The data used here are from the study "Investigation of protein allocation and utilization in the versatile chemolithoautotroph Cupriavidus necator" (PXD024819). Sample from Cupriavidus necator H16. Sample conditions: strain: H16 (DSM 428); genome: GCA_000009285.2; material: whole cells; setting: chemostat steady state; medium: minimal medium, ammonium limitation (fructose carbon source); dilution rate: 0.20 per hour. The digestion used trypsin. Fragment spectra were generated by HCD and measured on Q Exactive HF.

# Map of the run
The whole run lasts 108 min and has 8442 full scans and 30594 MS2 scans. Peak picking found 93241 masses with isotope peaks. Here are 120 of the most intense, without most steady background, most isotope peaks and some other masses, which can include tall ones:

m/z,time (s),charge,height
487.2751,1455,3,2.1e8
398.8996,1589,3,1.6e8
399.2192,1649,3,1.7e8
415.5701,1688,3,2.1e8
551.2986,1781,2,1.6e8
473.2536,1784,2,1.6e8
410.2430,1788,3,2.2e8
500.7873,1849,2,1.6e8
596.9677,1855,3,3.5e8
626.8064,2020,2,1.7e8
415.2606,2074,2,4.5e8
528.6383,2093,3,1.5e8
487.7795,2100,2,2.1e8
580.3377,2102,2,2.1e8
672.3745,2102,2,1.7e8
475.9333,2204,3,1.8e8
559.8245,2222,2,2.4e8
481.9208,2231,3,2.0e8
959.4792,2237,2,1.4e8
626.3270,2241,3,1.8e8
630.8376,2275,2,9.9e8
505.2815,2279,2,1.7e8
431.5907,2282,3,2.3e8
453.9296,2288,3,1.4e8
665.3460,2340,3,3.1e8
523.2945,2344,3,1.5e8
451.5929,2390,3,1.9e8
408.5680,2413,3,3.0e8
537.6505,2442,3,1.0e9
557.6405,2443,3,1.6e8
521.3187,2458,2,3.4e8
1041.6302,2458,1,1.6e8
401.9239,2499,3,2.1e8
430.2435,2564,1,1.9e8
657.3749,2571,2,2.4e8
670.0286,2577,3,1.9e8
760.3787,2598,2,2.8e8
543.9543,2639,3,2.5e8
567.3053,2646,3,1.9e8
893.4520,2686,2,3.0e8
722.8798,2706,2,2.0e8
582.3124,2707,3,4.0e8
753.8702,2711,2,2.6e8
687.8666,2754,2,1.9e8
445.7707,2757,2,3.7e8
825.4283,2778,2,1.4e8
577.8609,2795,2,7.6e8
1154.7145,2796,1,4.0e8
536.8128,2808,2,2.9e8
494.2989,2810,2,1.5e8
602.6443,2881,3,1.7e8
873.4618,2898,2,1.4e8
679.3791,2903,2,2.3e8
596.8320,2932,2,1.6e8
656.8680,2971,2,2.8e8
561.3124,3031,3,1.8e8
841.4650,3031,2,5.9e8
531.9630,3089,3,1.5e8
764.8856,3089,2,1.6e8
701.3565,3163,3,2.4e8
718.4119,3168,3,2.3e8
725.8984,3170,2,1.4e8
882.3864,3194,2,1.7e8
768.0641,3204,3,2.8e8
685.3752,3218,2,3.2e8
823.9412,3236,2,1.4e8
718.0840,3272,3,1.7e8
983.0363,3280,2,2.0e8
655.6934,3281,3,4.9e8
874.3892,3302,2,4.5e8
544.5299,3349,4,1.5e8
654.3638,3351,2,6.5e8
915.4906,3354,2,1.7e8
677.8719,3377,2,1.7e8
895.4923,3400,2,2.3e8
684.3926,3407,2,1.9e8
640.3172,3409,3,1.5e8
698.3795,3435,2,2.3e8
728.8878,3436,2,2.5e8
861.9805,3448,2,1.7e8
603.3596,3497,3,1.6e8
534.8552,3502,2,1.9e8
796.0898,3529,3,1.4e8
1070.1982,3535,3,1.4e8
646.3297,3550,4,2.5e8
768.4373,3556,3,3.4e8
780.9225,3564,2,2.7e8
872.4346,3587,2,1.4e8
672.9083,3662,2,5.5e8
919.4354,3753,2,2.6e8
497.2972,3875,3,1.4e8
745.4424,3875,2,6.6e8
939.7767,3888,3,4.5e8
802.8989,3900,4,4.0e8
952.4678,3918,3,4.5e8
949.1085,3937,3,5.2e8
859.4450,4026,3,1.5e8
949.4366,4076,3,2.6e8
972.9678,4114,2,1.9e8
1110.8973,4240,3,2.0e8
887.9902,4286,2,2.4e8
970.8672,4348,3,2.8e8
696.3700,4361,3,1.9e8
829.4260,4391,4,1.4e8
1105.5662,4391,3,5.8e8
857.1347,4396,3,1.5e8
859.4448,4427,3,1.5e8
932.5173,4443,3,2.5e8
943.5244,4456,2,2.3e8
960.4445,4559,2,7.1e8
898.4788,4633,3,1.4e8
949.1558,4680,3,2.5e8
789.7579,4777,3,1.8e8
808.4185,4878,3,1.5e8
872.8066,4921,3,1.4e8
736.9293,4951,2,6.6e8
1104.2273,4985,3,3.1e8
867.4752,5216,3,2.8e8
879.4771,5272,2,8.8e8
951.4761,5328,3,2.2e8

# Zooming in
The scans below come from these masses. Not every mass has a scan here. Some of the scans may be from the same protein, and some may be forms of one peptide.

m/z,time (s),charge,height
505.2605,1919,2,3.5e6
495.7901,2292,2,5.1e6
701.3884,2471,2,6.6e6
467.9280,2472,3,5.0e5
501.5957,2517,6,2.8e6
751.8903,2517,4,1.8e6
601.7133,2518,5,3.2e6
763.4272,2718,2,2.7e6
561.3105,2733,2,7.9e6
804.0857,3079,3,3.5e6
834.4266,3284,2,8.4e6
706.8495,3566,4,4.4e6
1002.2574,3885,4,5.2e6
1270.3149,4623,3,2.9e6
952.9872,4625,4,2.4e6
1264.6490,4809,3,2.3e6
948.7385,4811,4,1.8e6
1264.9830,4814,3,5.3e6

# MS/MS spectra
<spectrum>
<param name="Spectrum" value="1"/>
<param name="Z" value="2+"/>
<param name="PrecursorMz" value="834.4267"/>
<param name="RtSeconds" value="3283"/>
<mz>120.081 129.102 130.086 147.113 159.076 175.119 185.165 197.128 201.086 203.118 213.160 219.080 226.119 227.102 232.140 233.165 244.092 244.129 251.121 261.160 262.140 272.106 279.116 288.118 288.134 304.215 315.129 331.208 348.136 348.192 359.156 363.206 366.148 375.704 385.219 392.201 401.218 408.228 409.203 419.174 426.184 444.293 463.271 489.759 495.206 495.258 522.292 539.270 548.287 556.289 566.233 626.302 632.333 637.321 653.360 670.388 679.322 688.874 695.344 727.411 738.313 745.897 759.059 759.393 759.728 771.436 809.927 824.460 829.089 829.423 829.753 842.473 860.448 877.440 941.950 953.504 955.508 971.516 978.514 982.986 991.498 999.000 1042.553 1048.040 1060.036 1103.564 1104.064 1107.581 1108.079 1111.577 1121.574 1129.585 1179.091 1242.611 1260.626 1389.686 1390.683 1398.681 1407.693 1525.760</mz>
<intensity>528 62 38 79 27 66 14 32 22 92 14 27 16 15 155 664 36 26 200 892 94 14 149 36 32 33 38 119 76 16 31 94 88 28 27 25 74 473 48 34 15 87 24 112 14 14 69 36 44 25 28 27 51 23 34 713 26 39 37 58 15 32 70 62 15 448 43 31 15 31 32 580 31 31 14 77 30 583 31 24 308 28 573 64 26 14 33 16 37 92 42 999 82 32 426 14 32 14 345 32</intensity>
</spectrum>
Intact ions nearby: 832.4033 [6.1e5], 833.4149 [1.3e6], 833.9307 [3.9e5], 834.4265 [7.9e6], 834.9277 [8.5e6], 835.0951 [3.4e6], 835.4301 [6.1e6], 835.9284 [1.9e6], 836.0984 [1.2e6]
Fragment annotation: y11 1129.59 | b2 261.16 | y6 670.39 | a2 233.17 | y9 971.52 | y8 842.47 | y10 1042.55 | immonium F 120.08 | b3 408.23 | y7 771.44 | y12 1260.63 | y13 1407.69 | internal-FM-CO 251.12 | y2 232.14 | internal-FM 279.12 | y3 331.21 | y11-H2O 1111.58 | internal-FMS 366.15 | y4 444.29 | y9-H2O 953.50 | internal-FMS-H2O 348.14 | y1 175.12 | y13-H2O(2+) 695.34 | internal-SAE 288.12 | b4 539.27 | y6-NH3 653.36 | y12-H2O 1242.61 | internal-SAEA 359.16 | y8-H2O 824.46 | internal-SA 159.08 | internal-MS 219.08 | b5 626.30 | b6-H2O 679.32 | y11-H2O(2+) 556.29 | internal-IFM 392.20 | internal-AE 201.09 | internal-PE 227.10 | internal-IV 213.16 | internal-IV-CO 185.17 | y13-H2O 1389.69
Sequence: FIFMSAEATPEIVGR (0.99)
From: Response regulator transcription factor (H16_A3043, Q0K7A3)
Further peaks fit a co-eluting peptide: IDRPGARPDWVINQTFDLFDK (3+), giving y1 147.11 | y2 262.14 | b3 385.22 | y4 522.29 | y5 637.32 | b9 978.51 | y12 1525.76

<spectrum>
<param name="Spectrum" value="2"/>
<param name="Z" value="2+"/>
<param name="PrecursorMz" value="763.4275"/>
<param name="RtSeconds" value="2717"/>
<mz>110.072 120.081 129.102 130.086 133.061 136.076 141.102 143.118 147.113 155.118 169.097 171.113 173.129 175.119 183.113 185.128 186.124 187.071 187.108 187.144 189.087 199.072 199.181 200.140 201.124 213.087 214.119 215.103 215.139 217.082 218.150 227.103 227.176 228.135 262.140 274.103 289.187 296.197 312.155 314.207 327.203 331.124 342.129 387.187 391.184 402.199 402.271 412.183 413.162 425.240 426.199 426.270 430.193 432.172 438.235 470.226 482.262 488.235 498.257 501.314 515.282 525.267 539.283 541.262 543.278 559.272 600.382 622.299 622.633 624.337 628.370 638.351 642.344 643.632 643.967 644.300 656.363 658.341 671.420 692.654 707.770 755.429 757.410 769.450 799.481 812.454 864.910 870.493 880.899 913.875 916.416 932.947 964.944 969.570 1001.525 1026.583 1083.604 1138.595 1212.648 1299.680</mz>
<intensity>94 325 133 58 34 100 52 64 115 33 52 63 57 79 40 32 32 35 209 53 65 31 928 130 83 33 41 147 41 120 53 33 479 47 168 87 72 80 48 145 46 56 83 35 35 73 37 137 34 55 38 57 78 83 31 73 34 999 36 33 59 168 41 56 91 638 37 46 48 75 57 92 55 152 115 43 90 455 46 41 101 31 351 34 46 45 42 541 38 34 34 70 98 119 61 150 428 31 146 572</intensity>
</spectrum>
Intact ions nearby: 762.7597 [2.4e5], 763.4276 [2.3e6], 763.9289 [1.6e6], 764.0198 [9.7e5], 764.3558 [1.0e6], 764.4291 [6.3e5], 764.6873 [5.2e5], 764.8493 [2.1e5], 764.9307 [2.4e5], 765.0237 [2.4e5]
Fragment annotation: y4 488.24 | a2 199.18 | y5 559.27 | y13 1299.68 | y8 870.49 | b2 227.18 | y6 658.34 | y11 1083.60 | y7 757.41 | y2 262.14 | y10 1026.58 | y12 1212.65 | b3 314.21 | y1-H2O 129.10 | internal-SE 217.08 | y9 969.57 | y1 147.11 | b7-H2O 638.35 | b7 656.36 | internal-SEG 274.10 | internal-PED 342.13 | internal-LS 201.12 | b3-H2O 296.20 | y4-H2O 470.23 | internal-SE-CO 189.09 | internal-VA-CO 143.12 | internal-VA 171.11 | y1-NH3 130.09 | internal-LS-CO 173.13 | a7 628.37 | y5-H2O 541.26 | internal-SEGG 331.12 | b4-H2O 425.24 | internal-AP 169.10 | internal-AP-CO 141.10 | internal-GGVL 327.20 | internal-GGV 214.12 | b6-H2O 539.28 | internal-LS-H2O 183.11 | internal-EG 187.07 | y3 391.18 | internal-LSEG 387.19 | b5-H2O 482.26 | b8 769.45 | internal-PE 227.10 | internal-SE-H2O 199.07
Sequence: LLSEGGVLVVAPEDK (0.99)
From: Ribonuclease R (vacB, Q0K976)

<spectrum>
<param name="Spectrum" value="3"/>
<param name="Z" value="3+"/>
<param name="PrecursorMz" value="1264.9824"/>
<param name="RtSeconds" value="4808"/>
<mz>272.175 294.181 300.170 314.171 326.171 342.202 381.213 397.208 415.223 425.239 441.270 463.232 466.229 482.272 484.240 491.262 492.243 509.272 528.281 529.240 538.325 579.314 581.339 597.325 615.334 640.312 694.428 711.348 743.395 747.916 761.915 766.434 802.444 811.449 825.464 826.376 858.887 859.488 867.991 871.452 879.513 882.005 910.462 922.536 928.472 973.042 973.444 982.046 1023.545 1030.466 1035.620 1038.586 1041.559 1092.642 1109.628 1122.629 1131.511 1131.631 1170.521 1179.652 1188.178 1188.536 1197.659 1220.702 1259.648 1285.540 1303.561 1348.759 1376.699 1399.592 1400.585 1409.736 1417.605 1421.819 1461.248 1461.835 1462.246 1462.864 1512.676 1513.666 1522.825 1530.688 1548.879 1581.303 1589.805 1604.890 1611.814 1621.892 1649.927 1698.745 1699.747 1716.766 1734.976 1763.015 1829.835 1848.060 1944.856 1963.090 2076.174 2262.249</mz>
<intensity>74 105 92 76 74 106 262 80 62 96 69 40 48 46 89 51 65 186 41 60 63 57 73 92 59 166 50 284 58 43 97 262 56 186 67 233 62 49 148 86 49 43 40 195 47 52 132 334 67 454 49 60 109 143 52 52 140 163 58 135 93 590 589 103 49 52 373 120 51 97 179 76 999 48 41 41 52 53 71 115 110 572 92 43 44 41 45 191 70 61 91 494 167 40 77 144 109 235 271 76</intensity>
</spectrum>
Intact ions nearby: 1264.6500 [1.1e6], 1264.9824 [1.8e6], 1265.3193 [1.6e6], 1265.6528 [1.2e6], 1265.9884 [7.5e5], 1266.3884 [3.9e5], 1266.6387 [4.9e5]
Fragment annotation: y13 1417.61 | y11 1188.54 | b11 1197.66 | y14 1530.69 | y15 1716.77 | y9 1030.47 | y12 1303.56 | b18(2+) 982.05 | y6 711.35 | b19 2076.17 | y3 381.21 | b18 1963.09 | y7 826.38 | b15 1621.89 | y4 509.27 | b15(2+) 811.45 | y13-NH3 1400.59 | b16 1734.98 | y5 640.31 | b20(2+) 1131.63 | b16(2+) 867.99 | b17 1848.06 | y10 1131.51 | b11-H2O 1179.65 | y8 973.44 | y14-NH3 1513.67 | b14 1522.83 | b10 1041.56 | internal-LLD 342.20 | y2 294.18 | y13-H2O 1399.59 | b14(2+) 761.92 | internal-PDIV 425.24 | b21(2+) 1188.18 | b6-H2O 597.33 | internal-IW 300.17 | y15-NH3 1699.75 | b5-H2O 484.24 | b8 871.45 | b4-H2O 397.21 | b20 2262.25 | b3 314.17 | b13 1409.74 | internal-PDI 326.17 | internal-IW-CO 272.18 | y14-H2O 1512.68 | internal-DIVL 441.27 | b10-H2O 1023.55 | y4-NH3 492.24 | internal-PDIVL 538.33 | y15(2+) 858.89 | b4 415.22 | y15-H2O 1698.75 | b19(2+) 1038.59 | internal-WLND 529.24 | b6 615.33 | y11-H2O 1170.52 | b7 743.40 | b15-H2O(2+) 802.44 | b18-H2O(2+) 973.04 | b20-H2O(2+) 1122.63 | y12-H2O 1285.54 | y4-H2O 491.26 | b9 928.47 | internal-LRPD 482.27 | y26(2+) 1461.25 | internal-LDIW 528.28 | b9-H2O 910.46
Sequence: EALTSLQQGLRPDIVLLDIWLNDGTGFDAMQSFK via the M+1 peak (0.99)
From: Response regulator transcription factor (H16_A3043, Q0K7A3)

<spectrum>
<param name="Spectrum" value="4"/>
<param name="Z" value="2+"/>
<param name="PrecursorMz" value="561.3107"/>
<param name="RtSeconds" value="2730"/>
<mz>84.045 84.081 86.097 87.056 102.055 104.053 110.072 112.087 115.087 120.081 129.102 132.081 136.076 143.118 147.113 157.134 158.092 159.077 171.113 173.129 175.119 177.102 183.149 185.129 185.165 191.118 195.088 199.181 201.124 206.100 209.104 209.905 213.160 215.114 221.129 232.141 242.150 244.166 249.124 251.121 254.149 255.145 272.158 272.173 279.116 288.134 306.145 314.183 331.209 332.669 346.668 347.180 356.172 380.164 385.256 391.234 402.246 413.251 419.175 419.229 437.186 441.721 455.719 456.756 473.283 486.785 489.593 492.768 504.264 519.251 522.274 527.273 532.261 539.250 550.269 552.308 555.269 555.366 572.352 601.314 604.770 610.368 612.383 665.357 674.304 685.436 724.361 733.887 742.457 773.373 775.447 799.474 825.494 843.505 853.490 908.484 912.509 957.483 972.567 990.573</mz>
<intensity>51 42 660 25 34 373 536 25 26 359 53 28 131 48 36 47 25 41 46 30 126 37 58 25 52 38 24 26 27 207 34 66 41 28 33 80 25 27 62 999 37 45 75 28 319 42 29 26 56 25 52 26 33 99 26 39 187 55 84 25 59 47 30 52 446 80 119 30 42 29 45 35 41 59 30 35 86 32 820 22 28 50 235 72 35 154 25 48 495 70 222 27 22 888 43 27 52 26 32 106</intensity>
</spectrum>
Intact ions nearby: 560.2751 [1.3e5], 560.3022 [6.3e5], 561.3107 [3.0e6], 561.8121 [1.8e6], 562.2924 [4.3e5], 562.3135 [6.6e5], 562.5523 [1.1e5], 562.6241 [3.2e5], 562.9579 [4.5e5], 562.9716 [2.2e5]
Fragment annotation: a2 251.12 | y9 843.51 | y6 572.35 | immonium L/I 86.10 | y8 742.46 | y5 473.28 | immonium M 104.05 | immonium F 120.08 | b2 279.12 | y4 402.25 | y7 685.44 | y1 175.12 | y10 990.57 | b3 380.16 | b4-H2O 419.18 | y2 232.14 | y10-H2O(2+) 486.79 | internal-TGI 272.16 | internal-FT 249.12 | b4 437.19 | y3 331.21 | y9-H2O(2+) 413.25 | internal-IV-CO 185.17 | internal-GI-CO 143.12 | internal-GI 171.11 | a5 522.27 | internal-FTG-H2O 288.13 | internal-IV 213.16 | internal-TG 159.08 | b5-H2O 532.26 | internal-TGI-H2O 254.15 | precursor-H2O(2+) 552.31 | internal-FT-CO 221.13 | y10-H2O 972.57 | b5 550.27 | internal-FTG 306.15 | y2-NH3 215.11 | y3-NH3 314.18 | internal-VAA 242.15 | immonium R-NH3 112.09 | internal-FTGI 419.23 | y1-NH3 158.09 | y9-H2O 825.49
Sequence: MFTGIVAAVGR (0.99)
From: Riboflavin synthase (ribC, Q0K7U5)

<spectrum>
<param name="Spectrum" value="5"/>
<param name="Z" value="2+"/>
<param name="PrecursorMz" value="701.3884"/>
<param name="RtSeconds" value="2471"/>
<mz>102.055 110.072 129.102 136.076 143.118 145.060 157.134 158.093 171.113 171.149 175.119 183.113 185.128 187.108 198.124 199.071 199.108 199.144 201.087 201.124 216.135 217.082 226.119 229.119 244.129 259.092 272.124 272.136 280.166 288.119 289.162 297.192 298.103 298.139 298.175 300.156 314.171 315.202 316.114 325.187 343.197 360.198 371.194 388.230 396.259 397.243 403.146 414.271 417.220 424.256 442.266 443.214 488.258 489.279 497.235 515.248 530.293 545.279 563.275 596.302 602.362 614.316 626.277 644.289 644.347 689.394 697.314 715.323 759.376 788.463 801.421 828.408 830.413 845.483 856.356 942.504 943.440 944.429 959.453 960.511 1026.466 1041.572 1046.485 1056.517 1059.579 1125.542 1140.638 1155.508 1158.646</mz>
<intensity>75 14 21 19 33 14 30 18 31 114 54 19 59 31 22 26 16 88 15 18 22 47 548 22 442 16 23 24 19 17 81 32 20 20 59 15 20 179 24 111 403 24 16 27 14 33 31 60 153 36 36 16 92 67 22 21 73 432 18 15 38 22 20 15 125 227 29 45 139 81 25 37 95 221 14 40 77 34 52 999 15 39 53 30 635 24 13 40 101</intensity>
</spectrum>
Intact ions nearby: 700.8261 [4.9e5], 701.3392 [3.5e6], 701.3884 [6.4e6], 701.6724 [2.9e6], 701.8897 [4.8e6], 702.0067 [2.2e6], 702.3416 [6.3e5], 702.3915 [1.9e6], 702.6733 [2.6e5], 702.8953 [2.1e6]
Fragment annotation: y9 960.51 | y10 1059.58 | b3-H2O 226.12 | b3 244.13 | b4 343.20 | y6 689.39 | y8 845.48 | a4 315.20 | internal-VV-CO 171.15 | b4-H2O 325.19 | y11 1158.65 | internal-VV 199.14 | y7 788.46 | y2 289.16 | y10(2+) 530.29 | y4 489.28 | a5 414.27 | y1 175.12 | y9-H2O 942.50 | y10-H2O 1041.57 | y5 602.36 | b5-H2O 424.26 | b5 442.27 | internal-SV 187.11 | y3 388.23 | y2-NH3 272.14 | internal-VN(deam)G 272.12 | a3 216.14 | b7 614.32 | internal-VVN(deam) 314.17 | internal-SL-H2O 183.11 | y1-NH3 158.09 | internal-SL 201.12 | internal-VVN(deam)G 371.19 | b7-H2O 596.30 | b2 145.06 | y11-H2O 1140.64
Sequence: GSVVVN(deam)GVSLTVNR (0.99)
From: Riboflavin synthase (ribC, Q0K7U5)

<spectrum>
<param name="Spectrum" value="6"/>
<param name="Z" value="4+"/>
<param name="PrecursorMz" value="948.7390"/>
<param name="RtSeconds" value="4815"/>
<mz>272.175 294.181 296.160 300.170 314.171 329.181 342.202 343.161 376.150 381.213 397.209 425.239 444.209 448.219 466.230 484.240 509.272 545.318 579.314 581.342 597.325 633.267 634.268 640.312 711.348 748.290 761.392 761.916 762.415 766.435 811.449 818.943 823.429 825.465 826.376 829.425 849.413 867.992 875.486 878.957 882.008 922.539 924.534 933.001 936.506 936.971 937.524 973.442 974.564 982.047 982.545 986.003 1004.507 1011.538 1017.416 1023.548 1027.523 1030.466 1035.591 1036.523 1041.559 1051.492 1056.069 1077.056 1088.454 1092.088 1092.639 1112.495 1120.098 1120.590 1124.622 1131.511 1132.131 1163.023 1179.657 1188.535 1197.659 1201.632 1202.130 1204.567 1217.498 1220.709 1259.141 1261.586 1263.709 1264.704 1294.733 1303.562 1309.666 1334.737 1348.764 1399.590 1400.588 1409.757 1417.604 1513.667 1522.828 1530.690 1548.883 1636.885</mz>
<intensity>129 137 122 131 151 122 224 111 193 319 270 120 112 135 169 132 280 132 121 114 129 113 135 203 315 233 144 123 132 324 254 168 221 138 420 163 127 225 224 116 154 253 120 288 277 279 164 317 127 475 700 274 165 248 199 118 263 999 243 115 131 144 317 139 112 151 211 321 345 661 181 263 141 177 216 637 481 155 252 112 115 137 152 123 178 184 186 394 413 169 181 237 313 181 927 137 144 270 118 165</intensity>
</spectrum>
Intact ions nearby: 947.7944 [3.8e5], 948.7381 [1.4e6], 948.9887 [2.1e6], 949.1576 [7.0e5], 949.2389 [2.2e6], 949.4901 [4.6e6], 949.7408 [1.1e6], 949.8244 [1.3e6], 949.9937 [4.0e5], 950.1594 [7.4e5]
Fragment annotation: y9 1030.47 | y13 1417.60 | b18(2+) 13C 982.55 | y11 1188.54 | b11 1197.66 | b18(2+) 982.05 | y7 826.38 | y12 1303.56 | y3 381.21 | y8 973.44 | y6 711.35 | y13-NH3 1400.59 | y4 509.27 | y14 1530.69 | b4-H2O 397.21 | y10 1131.51 | b15(2+) 811.45 | y13-H2O 1399.59 | b16(2+) 867.99 | internal-LLD 342.20 | b11-H2O 1179.66 | y5 640.31 | b3 314.17 | b14 1522.83 | y14-NH3 1513.67 | y2 294.18 | b5-H2O 484.24 | b14(2+) 13C 762.42 | b10 1041.56 | internal-IW 300.17 | b6-H2O 597.33 | internal-IW-CO 272.18 | b14(2+) 761.92 | b3-H2O 296.16 | internal-PDIV 425.24 | b17(2+) 924.53 | b10-H2O 1023.55 | internal-LND 343.16
Sequence: EALTSLQQGLRPDIVLLDIWLNDGTGFDAMQSFK (0.99)
From: Response regulator transcription factor (H16_A3043, Q0K7A3)
Further peaks fit a co-eluting peptide: NITDYGAFVDLGGIDGLLHITDLAWR (3+), giving b3 329.18 | b4 444.21 | y4 545.32 | y6 761.39 | y8 1011.54 | y9 1124.62 | y11 1294.73 | y12 1409.76 | y15 1636.89

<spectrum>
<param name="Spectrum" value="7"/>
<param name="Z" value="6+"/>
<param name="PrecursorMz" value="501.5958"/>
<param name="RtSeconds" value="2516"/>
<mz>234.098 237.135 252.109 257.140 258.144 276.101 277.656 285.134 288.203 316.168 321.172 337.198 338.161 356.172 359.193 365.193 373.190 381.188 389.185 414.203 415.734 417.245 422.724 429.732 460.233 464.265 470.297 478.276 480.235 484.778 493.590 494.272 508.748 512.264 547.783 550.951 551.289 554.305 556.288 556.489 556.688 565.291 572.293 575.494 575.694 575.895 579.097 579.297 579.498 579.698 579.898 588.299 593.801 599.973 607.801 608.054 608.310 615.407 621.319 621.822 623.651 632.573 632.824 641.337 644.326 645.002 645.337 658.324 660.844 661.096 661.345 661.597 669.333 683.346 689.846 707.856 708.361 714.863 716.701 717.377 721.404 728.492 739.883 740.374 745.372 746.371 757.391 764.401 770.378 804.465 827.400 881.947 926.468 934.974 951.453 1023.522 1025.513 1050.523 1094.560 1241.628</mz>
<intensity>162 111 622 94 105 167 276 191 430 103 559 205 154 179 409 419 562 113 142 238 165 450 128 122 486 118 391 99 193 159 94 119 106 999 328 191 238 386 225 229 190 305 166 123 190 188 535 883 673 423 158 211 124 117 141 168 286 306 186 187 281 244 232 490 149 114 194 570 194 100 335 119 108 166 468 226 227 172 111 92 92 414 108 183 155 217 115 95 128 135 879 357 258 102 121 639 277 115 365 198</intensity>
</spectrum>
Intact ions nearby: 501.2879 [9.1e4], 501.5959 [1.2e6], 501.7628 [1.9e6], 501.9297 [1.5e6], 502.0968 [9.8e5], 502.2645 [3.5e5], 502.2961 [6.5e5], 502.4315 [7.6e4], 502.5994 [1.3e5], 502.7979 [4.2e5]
Fragment annotation: y9(2+) 512.26 | y7 827.40 | y9 1023.52 | internal-GGH 252.11 | y5(2+) 321.17 | y5 641.34 | y12(3+) 460.23 | y12(2+) 689.85 | y3 417.25 | y2 288.20 | b4 365.19 | y4 554.31 | y10 1094.56 | y16(2+) 881.95 | b20(3+) 661.35 | y10(2+) 547.78 | b12(2+) 565.29 | y4(2+) 277.66 | y8 926.47 | y7(2+) 414.20 | b12-H2O(2+) 556.29 | y16(3+) 588.30 | a4 337.20 | y11 1241.63 | y18(3+) 13C 645.34 | internal-HF 285.13 | y11(2+) 13C 621.82 | y11(2+) 621.32 | internal-HFA 356.17 | b15(2+) 714.86 | y19(3+) 683.35 | y6 770.38 | b9(2+) 429.73 | y18(3+) 645.00 | internal-VSGH 381.19 | internal-HV 237.14 | internal-FAP 316.17 | b5 478.28 | b16(2+) 764.40 | internal-HF-CO 257.14 | b8 721.40
Sequence: LGGHLVSGHVDGLGEVVHFAPVGESHELR (0.99)
From: Riboflavin synthase (ribC, Q0K7U5)

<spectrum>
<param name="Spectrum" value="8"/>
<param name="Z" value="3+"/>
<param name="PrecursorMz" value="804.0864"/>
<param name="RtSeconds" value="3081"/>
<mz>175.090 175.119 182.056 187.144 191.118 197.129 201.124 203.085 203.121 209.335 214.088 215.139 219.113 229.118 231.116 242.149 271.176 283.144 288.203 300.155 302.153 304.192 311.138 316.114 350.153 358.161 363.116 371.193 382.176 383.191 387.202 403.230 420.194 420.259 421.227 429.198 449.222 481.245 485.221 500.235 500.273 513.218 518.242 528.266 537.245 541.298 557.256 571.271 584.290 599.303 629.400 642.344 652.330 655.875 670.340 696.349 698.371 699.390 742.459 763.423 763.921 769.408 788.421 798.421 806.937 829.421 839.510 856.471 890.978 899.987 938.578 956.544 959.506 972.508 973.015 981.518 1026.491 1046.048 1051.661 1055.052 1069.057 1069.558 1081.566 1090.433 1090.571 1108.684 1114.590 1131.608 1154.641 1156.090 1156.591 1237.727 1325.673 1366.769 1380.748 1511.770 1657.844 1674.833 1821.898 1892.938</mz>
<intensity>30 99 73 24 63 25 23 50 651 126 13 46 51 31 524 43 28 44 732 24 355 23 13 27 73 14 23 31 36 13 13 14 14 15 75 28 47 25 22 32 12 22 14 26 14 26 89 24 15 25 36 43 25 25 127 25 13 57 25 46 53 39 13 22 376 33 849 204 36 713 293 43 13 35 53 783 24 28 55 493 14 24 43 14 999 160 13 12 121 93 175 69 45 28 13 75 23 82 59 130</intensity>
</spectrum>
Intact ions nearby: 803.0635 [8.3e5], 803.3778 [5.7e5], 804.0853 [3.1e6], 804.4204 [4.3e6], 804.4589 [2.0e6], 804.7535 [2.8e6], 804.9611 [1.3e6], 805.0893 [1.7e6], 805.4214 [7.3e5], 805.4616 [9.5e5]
Fragment annotation: y19(2+) 1090.57 | y17(2+) 981.52 | y2 288.20 | y16(2+) 899.99 | a2 203.12 | b2 231.12 | y18(2+) 1055.05 | y14(2+) 806.94 | b3 302.15 | y15(2+) 856.47 | y20(2+) 13C 1156.59 | y10 1154.64 | y1 175.12 | y20(2+) 1156.09 | a4 421.23 | internal-MAF 350.15 | internal-AF-CO 191.12 | y12(2+) 699.39 | y13(2+) 13C 763.92 | y17-H2O(2+) 13C 973.02 | internal-AF 219.11 | internal-MA 203.09 | b4 449.22 | y13(2+) 763.42 | internal-FY-CO 283.14 | y8 956.54 | y19-H2O(2+) 1081.57 | y16-H2O(2+) 890.98 | internal-AFY 382.18 | y5 629.40 | y17-H2O(2+) 972.51 | internal-ID 229.12 | internal-MA-CO 175.09 | y18-H2O(2+) 1046.05 | internal-TPTE 429.20 | y2-NH3 271.18 | y11(2+) 655.88 | internal-TPT 300.16 | internal-ID-CO 201.12 | internal-MAFY 513.22 | y3 403.23 | y12-NH3 1380.75 | internal-FY 311.14
Sequence: VMAFYSVSQSRPTPTELIDLR (0.99)
From: HD-GYP domain-containing protein (E6A55_09725, A0AAE5ZCQ0)

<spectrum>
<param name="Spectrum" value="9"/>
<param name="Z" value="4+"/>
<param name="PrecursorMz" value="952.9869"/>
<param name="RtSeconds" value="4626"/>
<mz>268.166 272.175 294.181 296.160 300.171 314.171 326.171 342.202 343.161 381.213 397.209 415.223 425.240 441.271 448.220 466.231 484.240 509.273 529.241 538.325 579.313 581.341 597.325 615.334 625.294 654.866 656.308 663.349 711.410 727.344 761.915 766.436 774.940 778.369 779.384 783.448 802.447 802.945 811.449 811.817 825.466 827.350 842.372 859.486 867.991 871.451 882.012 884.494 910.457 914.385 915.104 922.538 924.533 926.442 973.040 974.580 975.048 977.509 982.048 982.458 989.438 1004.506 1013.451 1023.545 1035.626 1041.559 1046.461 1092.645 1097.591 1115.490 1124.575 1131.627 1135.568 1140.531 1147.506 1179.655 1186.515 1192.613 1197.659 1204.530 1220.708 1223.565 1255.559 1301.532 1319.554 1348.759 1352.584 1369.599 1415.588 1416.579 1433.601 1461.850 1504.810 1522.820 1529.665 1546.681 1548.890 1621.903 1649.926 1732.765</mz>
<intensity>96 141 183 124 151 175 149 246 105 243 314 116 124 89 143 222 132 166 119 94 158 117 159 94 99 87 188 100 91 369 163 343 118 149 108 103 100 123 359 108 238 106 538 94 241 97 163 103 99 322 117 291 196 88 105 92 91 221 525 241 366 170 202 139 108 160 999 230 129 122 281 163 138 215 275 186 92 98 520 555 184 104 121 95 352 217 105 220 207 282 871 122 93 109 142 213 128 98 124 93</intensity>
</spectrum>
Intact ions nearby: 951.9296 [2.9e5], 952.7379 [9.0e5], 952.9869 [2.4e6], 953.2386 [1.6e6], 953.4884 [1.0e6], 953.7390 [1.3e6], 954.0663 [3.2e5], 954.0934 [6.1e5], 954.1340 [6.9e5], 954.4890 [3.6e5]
Fragment annotation: y9 1046.46 | y13 1433.60 | y11 1204.53 | y7 842.37 | b18(2+) 982.05 | b11 1197.66 | y6 727.34 | y8 989.44 | b15(2+) 811.45 | y12 1319.55 | b4-H2O 397.21 | y13-NH3 1416.58 | y10 1147.51 | internal-LLD 342.20 | y3 381.21 | b16(2+) 867.99 | y9-CH4SO 982.46 | y13-CH4SO 1369.60 | y11-CH4SO 1140.53 | y14 1546.68 | y13-H2O 1415.59 | b17(2+) 924.53 | y5 656.31 | b11-H2O 1179.66 | y2 294.18 | b3 314.17 | y4 509.27 | b14(2+) 761.92 | b20(2+) 1131.63 | b10 1041.56 | b6-H2O 597.33 | internal-IW 300.17 | internal-PDI 326.17 | y7-CH4SO 778.37 | y14-NH3 1529.67 | internal-IW-CO 272.18 | b10-H2O 1023.55 | b5-H2O 484.24 | internal-PDIV 425.24 | b3-H2O 296.16 | b15-H2O(2+) 13C 802.95 | y12-CH4SO 1255.56 | internal-WLND 529.24 | b4 415.22 | b14 1522.82 | internal-LND 343.16 | b18-H2O(2+) 973.04 | y6-CH4SO 663.35 | b15-H2O(2+) 802.45 | b9-H2O 910.46 | b15 1621.90 | b8 871.45 | b6 615.33 | b16-NH3(2+) 859.49 | internal-PDIVL 538.33 | b14-H2O 1504.81 | y15 1732.77 | y11-H2O 1186.52 | internal-DIVL 441.27
Sequence: EALTSLQQGLRPDIVLLDIWLNDGTGFDAM(ox)QSFK via the M+1 peak (0.99)
From: Response regulator transcription factor (H16_A3043, Q0K7A3)

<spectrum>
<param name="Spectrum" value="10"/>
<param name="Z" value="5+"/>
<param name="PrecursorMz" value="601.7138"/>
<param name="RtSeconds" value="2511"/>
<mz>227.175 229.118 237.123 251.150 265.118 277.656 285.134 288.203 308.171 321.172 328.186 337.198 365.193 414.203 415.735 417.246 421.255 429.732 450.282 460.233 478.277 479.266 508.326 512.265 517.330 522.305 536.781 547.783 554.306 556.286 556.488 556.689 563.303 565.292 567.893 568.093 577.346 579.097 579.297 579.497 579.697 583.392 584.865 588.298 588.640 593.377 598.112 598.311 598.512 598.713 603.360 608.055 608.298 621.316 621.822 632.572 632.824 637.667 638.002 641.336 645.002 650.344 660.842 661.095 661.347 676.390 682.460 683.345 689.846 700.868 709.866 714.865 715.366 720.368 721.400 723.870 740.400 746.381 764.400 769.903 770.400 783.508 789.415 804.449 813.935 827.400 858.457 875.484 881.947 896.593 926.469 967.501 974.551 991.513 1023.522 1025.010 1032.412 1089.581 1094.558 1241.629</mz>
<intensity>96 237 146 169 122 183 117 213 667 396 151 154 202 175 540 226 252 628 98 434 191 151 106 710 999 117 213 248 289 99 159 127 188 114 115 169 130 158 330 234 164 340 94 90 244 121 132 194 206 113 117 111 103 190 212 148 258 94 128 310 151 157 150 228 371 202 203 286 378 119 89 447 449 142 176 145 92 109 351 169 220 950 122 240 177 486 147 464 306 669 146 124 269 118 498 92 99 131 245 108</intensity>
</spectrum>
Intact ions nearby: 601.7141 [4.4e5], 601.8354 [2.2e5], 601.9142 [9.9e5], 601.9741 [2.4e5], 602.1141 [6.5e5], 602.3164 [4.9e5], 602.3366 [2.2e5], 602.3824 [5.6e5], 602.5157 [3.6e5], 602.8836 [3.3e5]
The same neutral mass as scan 7, in a different charge state and at about the same time. Recurring here: scan 7's y11, y11(2+), y12(2+), y12(3+), y16(2+), y16(3+), y18(3+) and y19(3+).
Fragment annotation: y9(2+) 512.27 | internal-GHL 308.17 | b9(2+) 429.73 | y9 1023.52 | y7 827.40 | b15(2+) 13C 715.37 | b15(2+) 714.87 | y12(3+) 460.23 | y5(2+) 321.17 | y12(2+) 689.85 | b20(3+) 661.35 | b16(2+) 764.40 | y28(5+) 13C 579.30 | y5 641.34 | y16(2+) 881.95 | y4 554.31 | y19(3+) 683.35 | y10(2+) 547.78 | y10 1094.56 | b18(3+) 588.64 | y28(5+) 13C2 579.50 | y3 417.25 | b11(2+) 536.78 | y2 288.20 | y11(2+) 13C 621.82 | precursor-NH3(5+) 13C 598.51 | b4 365.19 | precursor-NH3(5+) 598.31 | b5 478.28 | y11(2+) 621.32 | y4(2+) 277.66 | b17(2+) 813.94 | b8 721.40 | y7(2+) 414.20 | internal-HL 251.15 | y28(5+) 13C3 579.70 | y28(5+) 579.10 | b14(2+) 650.34 | a4 337.20 | b10(2+) 479.27 | y18(3+) 645.00 | b9 858.46 | y8 926.47 | precursor-H2O(5+) 598.11 | b22(2+) 1089.58 | b6 577.35 | b19(3+) 13C 638.00 | b20(2+) 991.51 | internal-HF 285.13 | b12(2+) 565.29 | precursor-NH3(5+) 13C2 598.71 | y11 1241.63 | b12-H2O(2+) 556.29 | a5 450.28 | b19(3+) 637.67 | y16(3+) 588.30
Sequence: LGGHLVSGHVDGLGEVVHFAPVGESHELR (0.99)
From: Riboflavin synthase (ribC, Q0K7U5)
Further peaks fit a co-eluting peptide: LDVAQISEISK (2+), giving b2 229.12 | b3 328.19 | y5 563.30 | y6 676.39 | y7 804.45 | y8 875.48 | y9 974.55

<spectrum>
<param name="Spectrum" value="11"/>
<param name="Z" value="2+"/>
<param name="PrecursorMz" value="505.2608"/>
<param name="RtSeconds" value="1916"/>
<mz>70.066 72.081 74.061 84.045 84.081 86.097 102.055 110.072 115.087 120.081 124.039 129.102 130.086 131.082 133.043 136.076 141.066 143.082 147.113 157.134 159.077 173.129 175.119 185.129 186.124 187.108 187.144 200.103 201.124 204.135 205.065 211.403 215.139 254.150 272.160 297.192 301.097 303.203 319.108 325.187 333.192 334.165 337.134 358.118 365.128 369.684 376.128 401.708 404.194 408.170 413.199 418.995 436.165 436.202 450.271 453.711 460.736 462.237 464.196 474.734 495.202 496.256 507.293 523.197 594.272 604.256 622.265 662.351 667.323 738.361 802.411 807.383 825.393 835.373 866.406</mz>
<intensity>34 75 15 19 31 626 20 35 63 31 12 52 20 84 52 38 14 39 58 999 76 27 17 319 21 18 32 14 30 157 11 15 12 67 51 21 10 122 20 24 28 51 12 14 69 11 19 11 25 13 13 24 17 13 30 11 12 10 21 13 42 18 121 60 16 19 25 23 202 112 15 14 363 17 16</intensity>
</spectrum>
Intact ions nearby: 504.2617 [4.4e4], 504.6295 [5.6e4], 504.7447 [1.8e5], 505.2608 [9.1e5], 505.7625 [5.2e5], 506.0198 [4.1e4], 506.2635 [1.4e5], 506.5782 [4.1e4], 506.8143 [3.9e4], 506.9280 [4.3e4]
Fragment annotation: a2 157.13 | immonium L/I 86.10 | y8 825.39 | b2 185.13 | y6 667.32 | y2 204.14 | y3 303.20 | y5 507.29 | y7 738.36 | internal-SA-CO 131.08 | internal-SA 159.08 | immonium V 72.08 | internal-C(cam)GF 365.13 | y5(2+) 254.15 | y1 147.11 | y1-H2O 129.10 | immonium C(cam) 133.04 | y6(2+) 334.17 | b3 272.16 | immonium K-NH3 84.08 | immonium F 120.08 | y4 450.27 | internal-LS 201.12 | internal-LS-CO 173.13 | y8-H2O(2+) 404.19 | b4-H2O 325.19 | y2-H2O 186.12 | internal-C(cam)GFV 464.20 | internal-SAC(cam) 319.11 | y1-NH3 130.09 | internal-SAC(cam)G 376.13 | y2-NH3 187.11 | precursor-H2O(2+) 496.26 | internal-AC(cam)GF 436.17 | internal-SA-H2O 141.07 | y8-H2O 807.38 | y8(2+) 413.20 | y9-H2O(2+) 460.74 | y7(2+) 369.68 | internal-SAC(cam)-H2O 301.10
Sequence: ALSAC(cam)GFVGK (0.99)
From: Response regulator transcription factor (H16_A3043, Q0K7A3)

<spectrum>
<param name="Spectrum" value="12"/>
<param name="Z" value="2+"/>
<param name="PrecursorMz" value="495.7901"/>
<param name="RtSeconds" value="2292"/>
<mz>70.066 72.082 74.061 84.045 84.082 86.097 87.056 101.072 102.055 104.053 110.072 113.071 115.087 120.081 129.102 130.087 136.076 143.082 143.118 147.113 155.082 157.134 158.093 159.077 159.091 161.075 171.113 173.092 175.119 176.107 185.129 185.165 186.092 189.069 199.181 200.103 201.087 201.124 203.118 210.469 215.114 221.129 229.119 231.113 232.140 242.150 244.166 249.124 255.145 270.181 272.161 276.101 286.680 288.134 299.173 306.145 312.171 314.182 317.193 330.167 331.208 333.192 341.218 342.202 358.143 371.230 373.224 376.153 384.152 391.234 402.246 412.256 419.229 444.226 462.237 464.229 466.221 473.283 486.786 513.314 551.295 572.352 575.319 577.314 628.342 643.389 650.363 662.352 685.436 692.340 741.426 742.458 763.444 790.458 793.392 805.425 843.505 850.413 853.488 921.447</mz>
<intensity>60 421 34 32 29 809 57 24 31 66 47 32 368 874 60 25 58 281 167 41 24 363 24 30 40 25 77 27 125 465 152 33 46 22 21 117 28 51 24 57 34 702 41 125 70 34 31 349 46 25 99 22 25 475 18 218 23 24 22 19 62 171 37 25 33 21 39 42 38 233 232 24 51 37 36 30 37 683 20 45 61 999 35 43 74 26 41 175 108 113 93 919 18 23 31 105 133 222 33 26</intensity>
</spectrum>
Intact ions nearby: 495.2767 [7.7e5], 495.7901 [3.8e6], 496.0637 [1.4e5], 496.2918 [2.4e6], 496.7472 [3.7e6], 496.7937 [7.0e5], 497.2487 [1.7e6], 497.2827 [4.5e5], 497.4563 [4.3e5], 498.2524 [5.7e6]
Against scan 4, this peptide measures about 131.04 Da lighter. Recurring here: scan 4's y2, y3, y4, y5, y6, y7, y8 and y9. Moved by the same mass: scan 4's b3 to 249.12 (b2 here), b4 to 306.15 (b3 here), b5 to 419.23 (b4 here).
Fragment annotation: y6 572.35 | y8 742.46 | immonium F 120.08 | immonium L/I 86.10 | a2 221.13 | y5 473.28 | b3-H2O 288.13 | immonium V 72.08 | b2 249.12 | a4 391.23 | y4 402.25 | b3 306.15 | internal-GI-CO 143.12 | y9 843.51 | y1 175.12 | b2-H2O 231.11 | y7 685.44 | internal-TGI 272.16 | b8-H2O 741.43 | internal-GI 171.11 | y2 232.14 | y3 331.21 | b4 419.23 | internal-GIVA 341.22 | internal-VAA 242.15 | immonium T 74.06 | y2-NH3 215.11 | internal-TG 159.08 | internal-GIV 270.18 | y6(2+) 286.68 | y1-NH3 158.09 | y3-NH3 314.18 | internal-TGIV 371.23 | precursor-H2O(2+) 486.79 | internal-AAVG 299.17
Sequence: FTGIVAAVGR (0.99)
From: Riboflavin synthase (ribC, Q0K7U5)
Further peaks fit a co-eluting peptide: AAGMSLEWK (2+), giving b2 143.08 | y1 147.11 | b3 200.10 | y2 333.19 | y3 462.24 | y4 575.32 | y5 662.35 | y6 793.39 | y7 850.41 | y8 921.45

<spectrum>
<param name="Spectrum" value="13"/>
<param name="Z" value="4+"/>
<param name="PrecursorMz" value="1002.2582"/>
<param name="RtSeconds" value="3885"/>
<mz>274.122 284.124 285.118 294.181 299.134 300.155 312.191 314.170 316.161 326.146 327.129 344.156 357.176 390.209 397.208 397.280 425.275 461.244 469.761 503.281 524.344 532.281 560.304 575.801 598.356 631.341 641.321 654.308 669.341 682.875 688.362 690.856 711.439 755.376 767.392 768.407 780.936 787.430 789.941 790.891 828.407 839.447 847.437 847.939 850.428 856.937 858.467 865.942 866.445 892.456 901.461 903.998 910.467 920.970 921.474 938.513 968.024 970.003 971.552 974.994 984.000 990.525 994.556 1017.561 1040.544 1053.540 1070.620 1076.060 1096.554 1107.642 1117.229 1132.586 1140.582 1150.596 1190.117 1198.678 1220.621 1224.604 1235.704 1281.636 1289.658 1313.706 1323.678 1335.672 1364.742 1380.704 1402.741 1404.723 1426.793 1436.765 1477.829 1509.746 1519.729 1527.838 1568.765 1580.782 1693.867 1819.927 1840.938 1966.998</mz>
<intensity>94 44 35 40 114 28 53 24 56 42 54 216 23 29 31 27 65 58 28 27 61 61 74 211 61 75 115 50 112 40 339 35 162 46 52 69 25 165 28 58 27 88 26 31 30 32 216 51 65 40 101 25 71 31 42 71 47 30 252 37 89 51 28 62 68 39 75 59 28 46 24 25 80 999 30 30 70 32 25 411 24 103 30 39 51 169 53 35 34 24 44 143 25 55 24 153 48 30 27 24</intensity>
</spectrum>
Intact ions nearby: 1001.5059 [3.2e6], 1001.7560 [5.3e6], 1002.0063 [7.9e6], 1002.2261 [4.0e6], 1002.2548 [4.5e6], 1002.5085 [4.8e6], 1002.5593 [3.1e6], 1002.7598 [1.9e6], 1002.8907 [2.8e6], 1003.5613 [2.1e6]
Fragment annotation: y12 1150.60 | y13 1281.64 | b4 344.16 | y12(2+) 575.80 | y14 1380.70 | y16 1580.78 | y15 1509.75 | y13(2+) 641.32 | y7 669.34 | y9 839.45 | y10 938.51 | y36(3+) 1220.62 | y8 768.41 | internal-PTLL 425.28 | internal-PTLLV 524.34 | y6 532.28 | y16(2+) 790.89 | y5 461.24 | y3-NH3 316.16 | b4-NH3 327.13 | internal-PTL 312.19 | y17 1693.87 | y15(2+) 755.38 | b4-H2O 326.15 | y18(2+) 13C 921.47 | internal-PTL-H2O 294.18 | y27(2+) 1335.67 | y11 1053.54 | y14(2+) 690.86 | y17(2+) 13C 847.94 | y18(2+) 920.97 | y4 390.21 | y10(2+) 469.76 | internal-AEV 300.16 | y18 1840.94 | y17(2+) 847.44 | y12-H2O 1132.59 | internal-VVD 314.17 | y31(2+) 1568.77
Sequence: SNAAPTLLVVDDHPMALSGTTAFLAEVMPDVAVHAAGSAR via the M+3 peak (0.90)
From: Response regulator transcription factor (H16_A3043, Q0K7A3)

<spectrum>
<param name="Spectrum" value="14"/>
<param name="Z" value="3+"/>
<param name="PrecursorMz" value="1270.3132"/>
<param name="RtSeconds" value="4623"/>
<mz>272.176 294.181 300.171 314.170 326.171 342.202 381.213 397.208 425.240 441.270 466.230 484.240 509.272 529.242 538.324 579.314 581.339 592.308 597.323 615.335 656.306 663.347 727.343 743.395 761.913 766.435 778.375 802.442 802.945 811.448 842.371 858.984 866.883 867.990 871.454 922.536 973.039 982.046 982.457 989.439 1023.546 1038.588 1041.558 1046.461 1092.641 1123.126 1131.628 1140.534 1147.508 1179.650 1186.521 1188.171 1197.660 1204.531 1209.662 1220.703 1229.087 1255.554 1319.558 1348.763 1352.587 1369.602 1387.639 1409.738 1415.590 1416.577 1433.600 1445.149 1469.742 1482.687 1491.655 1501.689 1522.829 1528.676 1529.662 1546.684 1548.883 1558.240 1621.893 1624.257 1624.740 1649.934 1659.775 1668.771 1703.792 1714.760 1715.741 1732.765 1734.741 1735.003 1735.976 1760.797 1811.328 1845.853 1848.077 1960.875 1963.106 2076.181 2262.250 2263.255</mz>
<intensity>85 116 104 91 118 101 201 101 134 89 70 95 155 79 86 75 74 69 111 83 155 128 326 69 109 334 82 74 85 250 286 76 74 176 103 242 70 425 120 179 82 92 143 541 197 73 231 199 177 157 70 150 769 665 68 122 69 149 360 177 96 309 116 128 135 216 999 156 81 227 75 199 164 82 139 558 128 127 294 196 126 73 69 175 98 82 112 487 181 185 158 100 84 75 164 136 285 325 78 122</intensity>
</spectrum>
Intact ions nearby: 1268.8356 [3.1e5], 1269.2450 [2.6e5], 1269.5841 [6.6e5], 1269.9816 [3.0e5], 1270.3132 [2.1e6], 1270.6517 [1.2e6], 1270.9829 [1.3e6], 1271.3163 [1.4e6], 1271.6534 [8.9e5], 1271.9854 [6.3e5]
Fragment annotation: y13 1433.60 | b11 1197.66 | y11 1204.53 | y14 1546.68 | y9 1046.46 | y15 1732.77 | b18(2+) 982.05 | y12 1319.56 | y6 727.34 | b19 2076.18 | y13-CH4SO 1369.60 | b15 1621.89 | y7 842.37 | b15(2+) 811.45 | b20(2+) 1131.63 | y14-CH4SO 1482.69 | y13-NH3 1416.58 | y3 381.21 | y11-CH4SO 1140.53 | y8 989.44 | y10 1147.51 | b16(2+) 867.99 | y15-CH4SO 1668.77 | b14 1522.83 | b11-H2O 1179.65 | y5 656.31 | y4 509.27 | b21(2+) 1188.17 | y12-CH4SO 1255.55 | b10 1041.56 | y14-NH3 1529.66 | y17 1960.88 | y13-H2O 1415.59 | internal-PDIV 425.24 | b13 1409.74 | y6-CH4SO 663.35 | b20 13C 2263.26 | y9-CH4SO 982.46 | internal-PDI 326.17 | y2 294.18 | y15-NH3 1715.74 | b6-H2O 597.32 | b14(2+) 761.91 | internal-IW 300.17 | b8 871.45 | b4-H2O 397.21 | internal-LLD 342.20 | b5-H2O 484.24 | b19(2+) 1038.59 | b3 314.17 | internal-DIVL 441.27 | internal-PDIVL 538.32 | internal-IW-CO 272.18 | b15-H2O(2+) 13C 802.95 | b6 615.34 | y14-H2O 1528.68 | y7-CH4SO 778.38 | y15-H2O 1714.76 | b10-H2O 1023.55 | internal-WLND 529.24 | b20 2262.25 | b16-H2O(2+) 858.98 | y16 1845.85 | y15(2+) 866.88 | b15-H2O(2+) 802.44 | y11-H2O 1186.52 | b18-H2O(2+) 973.04 | b7 743.40 | y5-CH4SO 592.31
Sequence: EALTSLQQGLRPDIVLLDIWLNDGTGFDAM(ox)QSFK via the M+1 peak (0.99)
From: Response regulator transcription factor (H16_A3043, Q0K7A3)

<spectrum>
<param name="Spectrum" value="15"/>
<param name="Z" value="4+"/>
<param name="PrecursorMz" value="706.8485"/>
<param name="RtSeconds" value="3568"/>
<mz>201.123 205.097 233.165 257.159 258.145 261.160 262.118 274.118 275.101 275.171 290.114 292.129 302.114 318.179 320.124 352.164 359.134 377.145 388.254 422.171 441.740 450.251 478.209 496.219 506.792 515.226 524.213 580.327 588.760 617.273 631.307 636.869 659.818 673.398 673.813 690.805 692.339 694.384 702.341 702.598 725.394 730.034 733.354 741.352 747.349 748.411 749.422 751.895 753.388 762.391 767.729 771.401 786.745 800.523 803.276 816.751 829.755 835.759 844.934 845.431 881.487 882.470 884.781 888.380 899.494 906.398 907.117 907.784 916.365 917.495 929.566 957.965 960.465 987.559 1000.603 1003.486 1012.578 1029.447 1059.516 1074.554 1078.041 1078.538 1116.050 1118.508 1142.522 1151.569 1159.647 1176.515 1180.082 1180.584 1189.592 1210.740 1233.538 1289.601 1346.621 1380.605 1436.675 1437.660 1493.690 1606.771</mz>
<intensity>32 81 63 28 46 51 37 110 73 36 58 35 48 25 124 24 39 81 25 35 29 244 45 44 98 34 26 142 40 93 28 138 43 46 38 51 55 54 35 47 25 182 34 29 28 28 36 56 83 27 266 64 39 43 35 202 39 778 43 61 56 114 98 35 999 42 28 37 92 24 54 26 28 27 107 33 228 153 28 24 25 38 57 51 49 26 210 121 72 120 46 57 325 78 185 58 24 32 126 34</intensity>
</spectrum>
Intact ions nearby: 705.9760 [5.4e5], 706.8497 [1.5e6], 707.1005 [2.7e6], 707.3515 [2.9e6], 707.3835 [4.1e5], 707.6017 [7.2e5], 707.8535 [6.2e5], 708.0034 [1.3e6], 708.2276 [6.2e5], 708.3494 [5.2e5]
Fragment annotation: y7 899.49 | y21(3+) 835.76 | y19(3+) 767.73 | y7(2+) 450.25 | y8 1012.58 | y9 1159.65 | y20(3+) 816.75 | y18(3+) 730.03 | y9(2+) 580.33 | y10(2+) 636.87 | b3 320.12 | y7-NH3 882.47 | y22(3+) 884.78 | y8(2+) 506.79 | internal-PERELQ 753.39 | internal-GF 205.10 | b4 377.15 | internal-FL-CO 233.17 | y14(2+) 13C 845.43 | y7-H2O 881.49 | y12(2+) 751.90 | y17(3+) 692.34 | y11(2+) 694.38 | internal-FL 261.16 | b3-H2O 302.11 | precursor-NH3(4+) 702.60 | y5 673.40 | y2-NH3 258.15 | a5 496.22 | y14(2+) 844.93 | b4-H2O 359.13 | internal-GFG 262.12 | y2 275.17 | a3 292.13 | precursor-H2O(4+) 702.34 | y7-NH3(2+) 441.74 | y2-H2O 257.16 | b5 524.21 | y3 388.25 | internal-GFL 318.18 | internal-FGF 352.16
Sequence: DGFGFLIRDDGEDDIFLPERELQK (0.99)
From: Ribonuclease R (vacB, Q0K976)

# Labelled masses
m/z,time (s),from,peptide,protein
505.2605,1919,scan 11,ALSAC(cam)GFVGK,Response regulator transcription factor (Q0K7A3)
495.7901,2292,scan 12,FTGIVAAVGR,ribC
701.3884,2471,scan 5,GSVVVN(deam)GVSLTVNR,ribC
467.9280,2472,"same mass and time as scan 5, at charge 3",GSVVVN(deam)GVSLTVNR,ribC
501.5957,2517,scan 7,LGGHLVSGHVDGLGEVVHFAPVGESHELR,ribC
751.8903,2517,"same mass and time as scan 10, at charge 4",LGGHLVSGHVDGLGEVVHFAPVGESHELR,ribC
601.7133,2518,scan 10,LGGHLVSGHVDGLGEVVHFAPVGESHELR,ribC
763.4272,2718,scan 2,LLSEGGVLVVAPEDK,vacB
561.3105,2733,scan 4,MFTGIVAAVGR,ribC
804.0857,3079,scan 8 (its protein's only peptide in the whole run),VMAFYSVSQSRPTPTELIDLR,HD-GYP domain-containing protein (A0AAE5ZCQ0) (rests on one peptide)
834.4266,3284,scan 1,FIFMSAEATPEIVGR,Response regulator transcription factor (Q0K7A3)
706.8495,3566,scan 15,DGFGFLIRDDGEDDIFLPERELQK,vacB
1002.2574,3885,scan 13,SNAAPTLLVVDDHPMALSGTTAFLAEVMPDVAVHAAGSAR via the M+3 peak,Response regulator transcription factor (Q0K7A3)
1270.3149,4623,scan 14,EALTSLQQGLRPDIVLLDIWLNDGTGFDAM(ox)QSFK via the M+1 peak,Response regulator transcription factor (Q0K7A3)
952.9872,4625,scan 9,EALTSLQQGLRPDIVLLDIWLNDGTGFDAM(ox)QSFK via the M+1 peak,Response regulator transcription factor (Q0K7A3)
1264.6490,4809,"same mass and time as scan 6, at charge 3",EALTSLQQGLRPDIVLLDIWLNDGTGFDAMQSFK,Response regulator transcription factor (Q0K7A3)
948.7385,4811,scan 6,EALTSLQQGLRPDIVLLDIWLNDGTGFDAMQSFK,Response regulator transcription factor (Q0K7A3)
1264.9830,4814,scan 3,EALTSLQQGLRPDIVLLDIWLNDGTGFDAMQSFK via the M+1 peak,Response regulator transcription factor (Q0K7A3)

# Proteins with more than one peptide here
- Scans 1, 3, 6, 9, 11, 13 and 14: 4 peptides of Response regulator transcription factor (H16_A3043, Q0K7A3). These scans cover residues 2-75, 83-97 and 100-109 of its 219 residues.
- Scans 2 and 15: 2 peptides of Ribonuclease R (vacB, Q0K976). These scans cover residues 125-148 and 187-201 of its 909 residues.
- Scans 4, 5, 7, 10 and 12: 4 peptides of Riboflavin synthase (ribC, Q0K7U5). These scans cover residues 1-11, 95-123 and 138-151 of its 206 residues.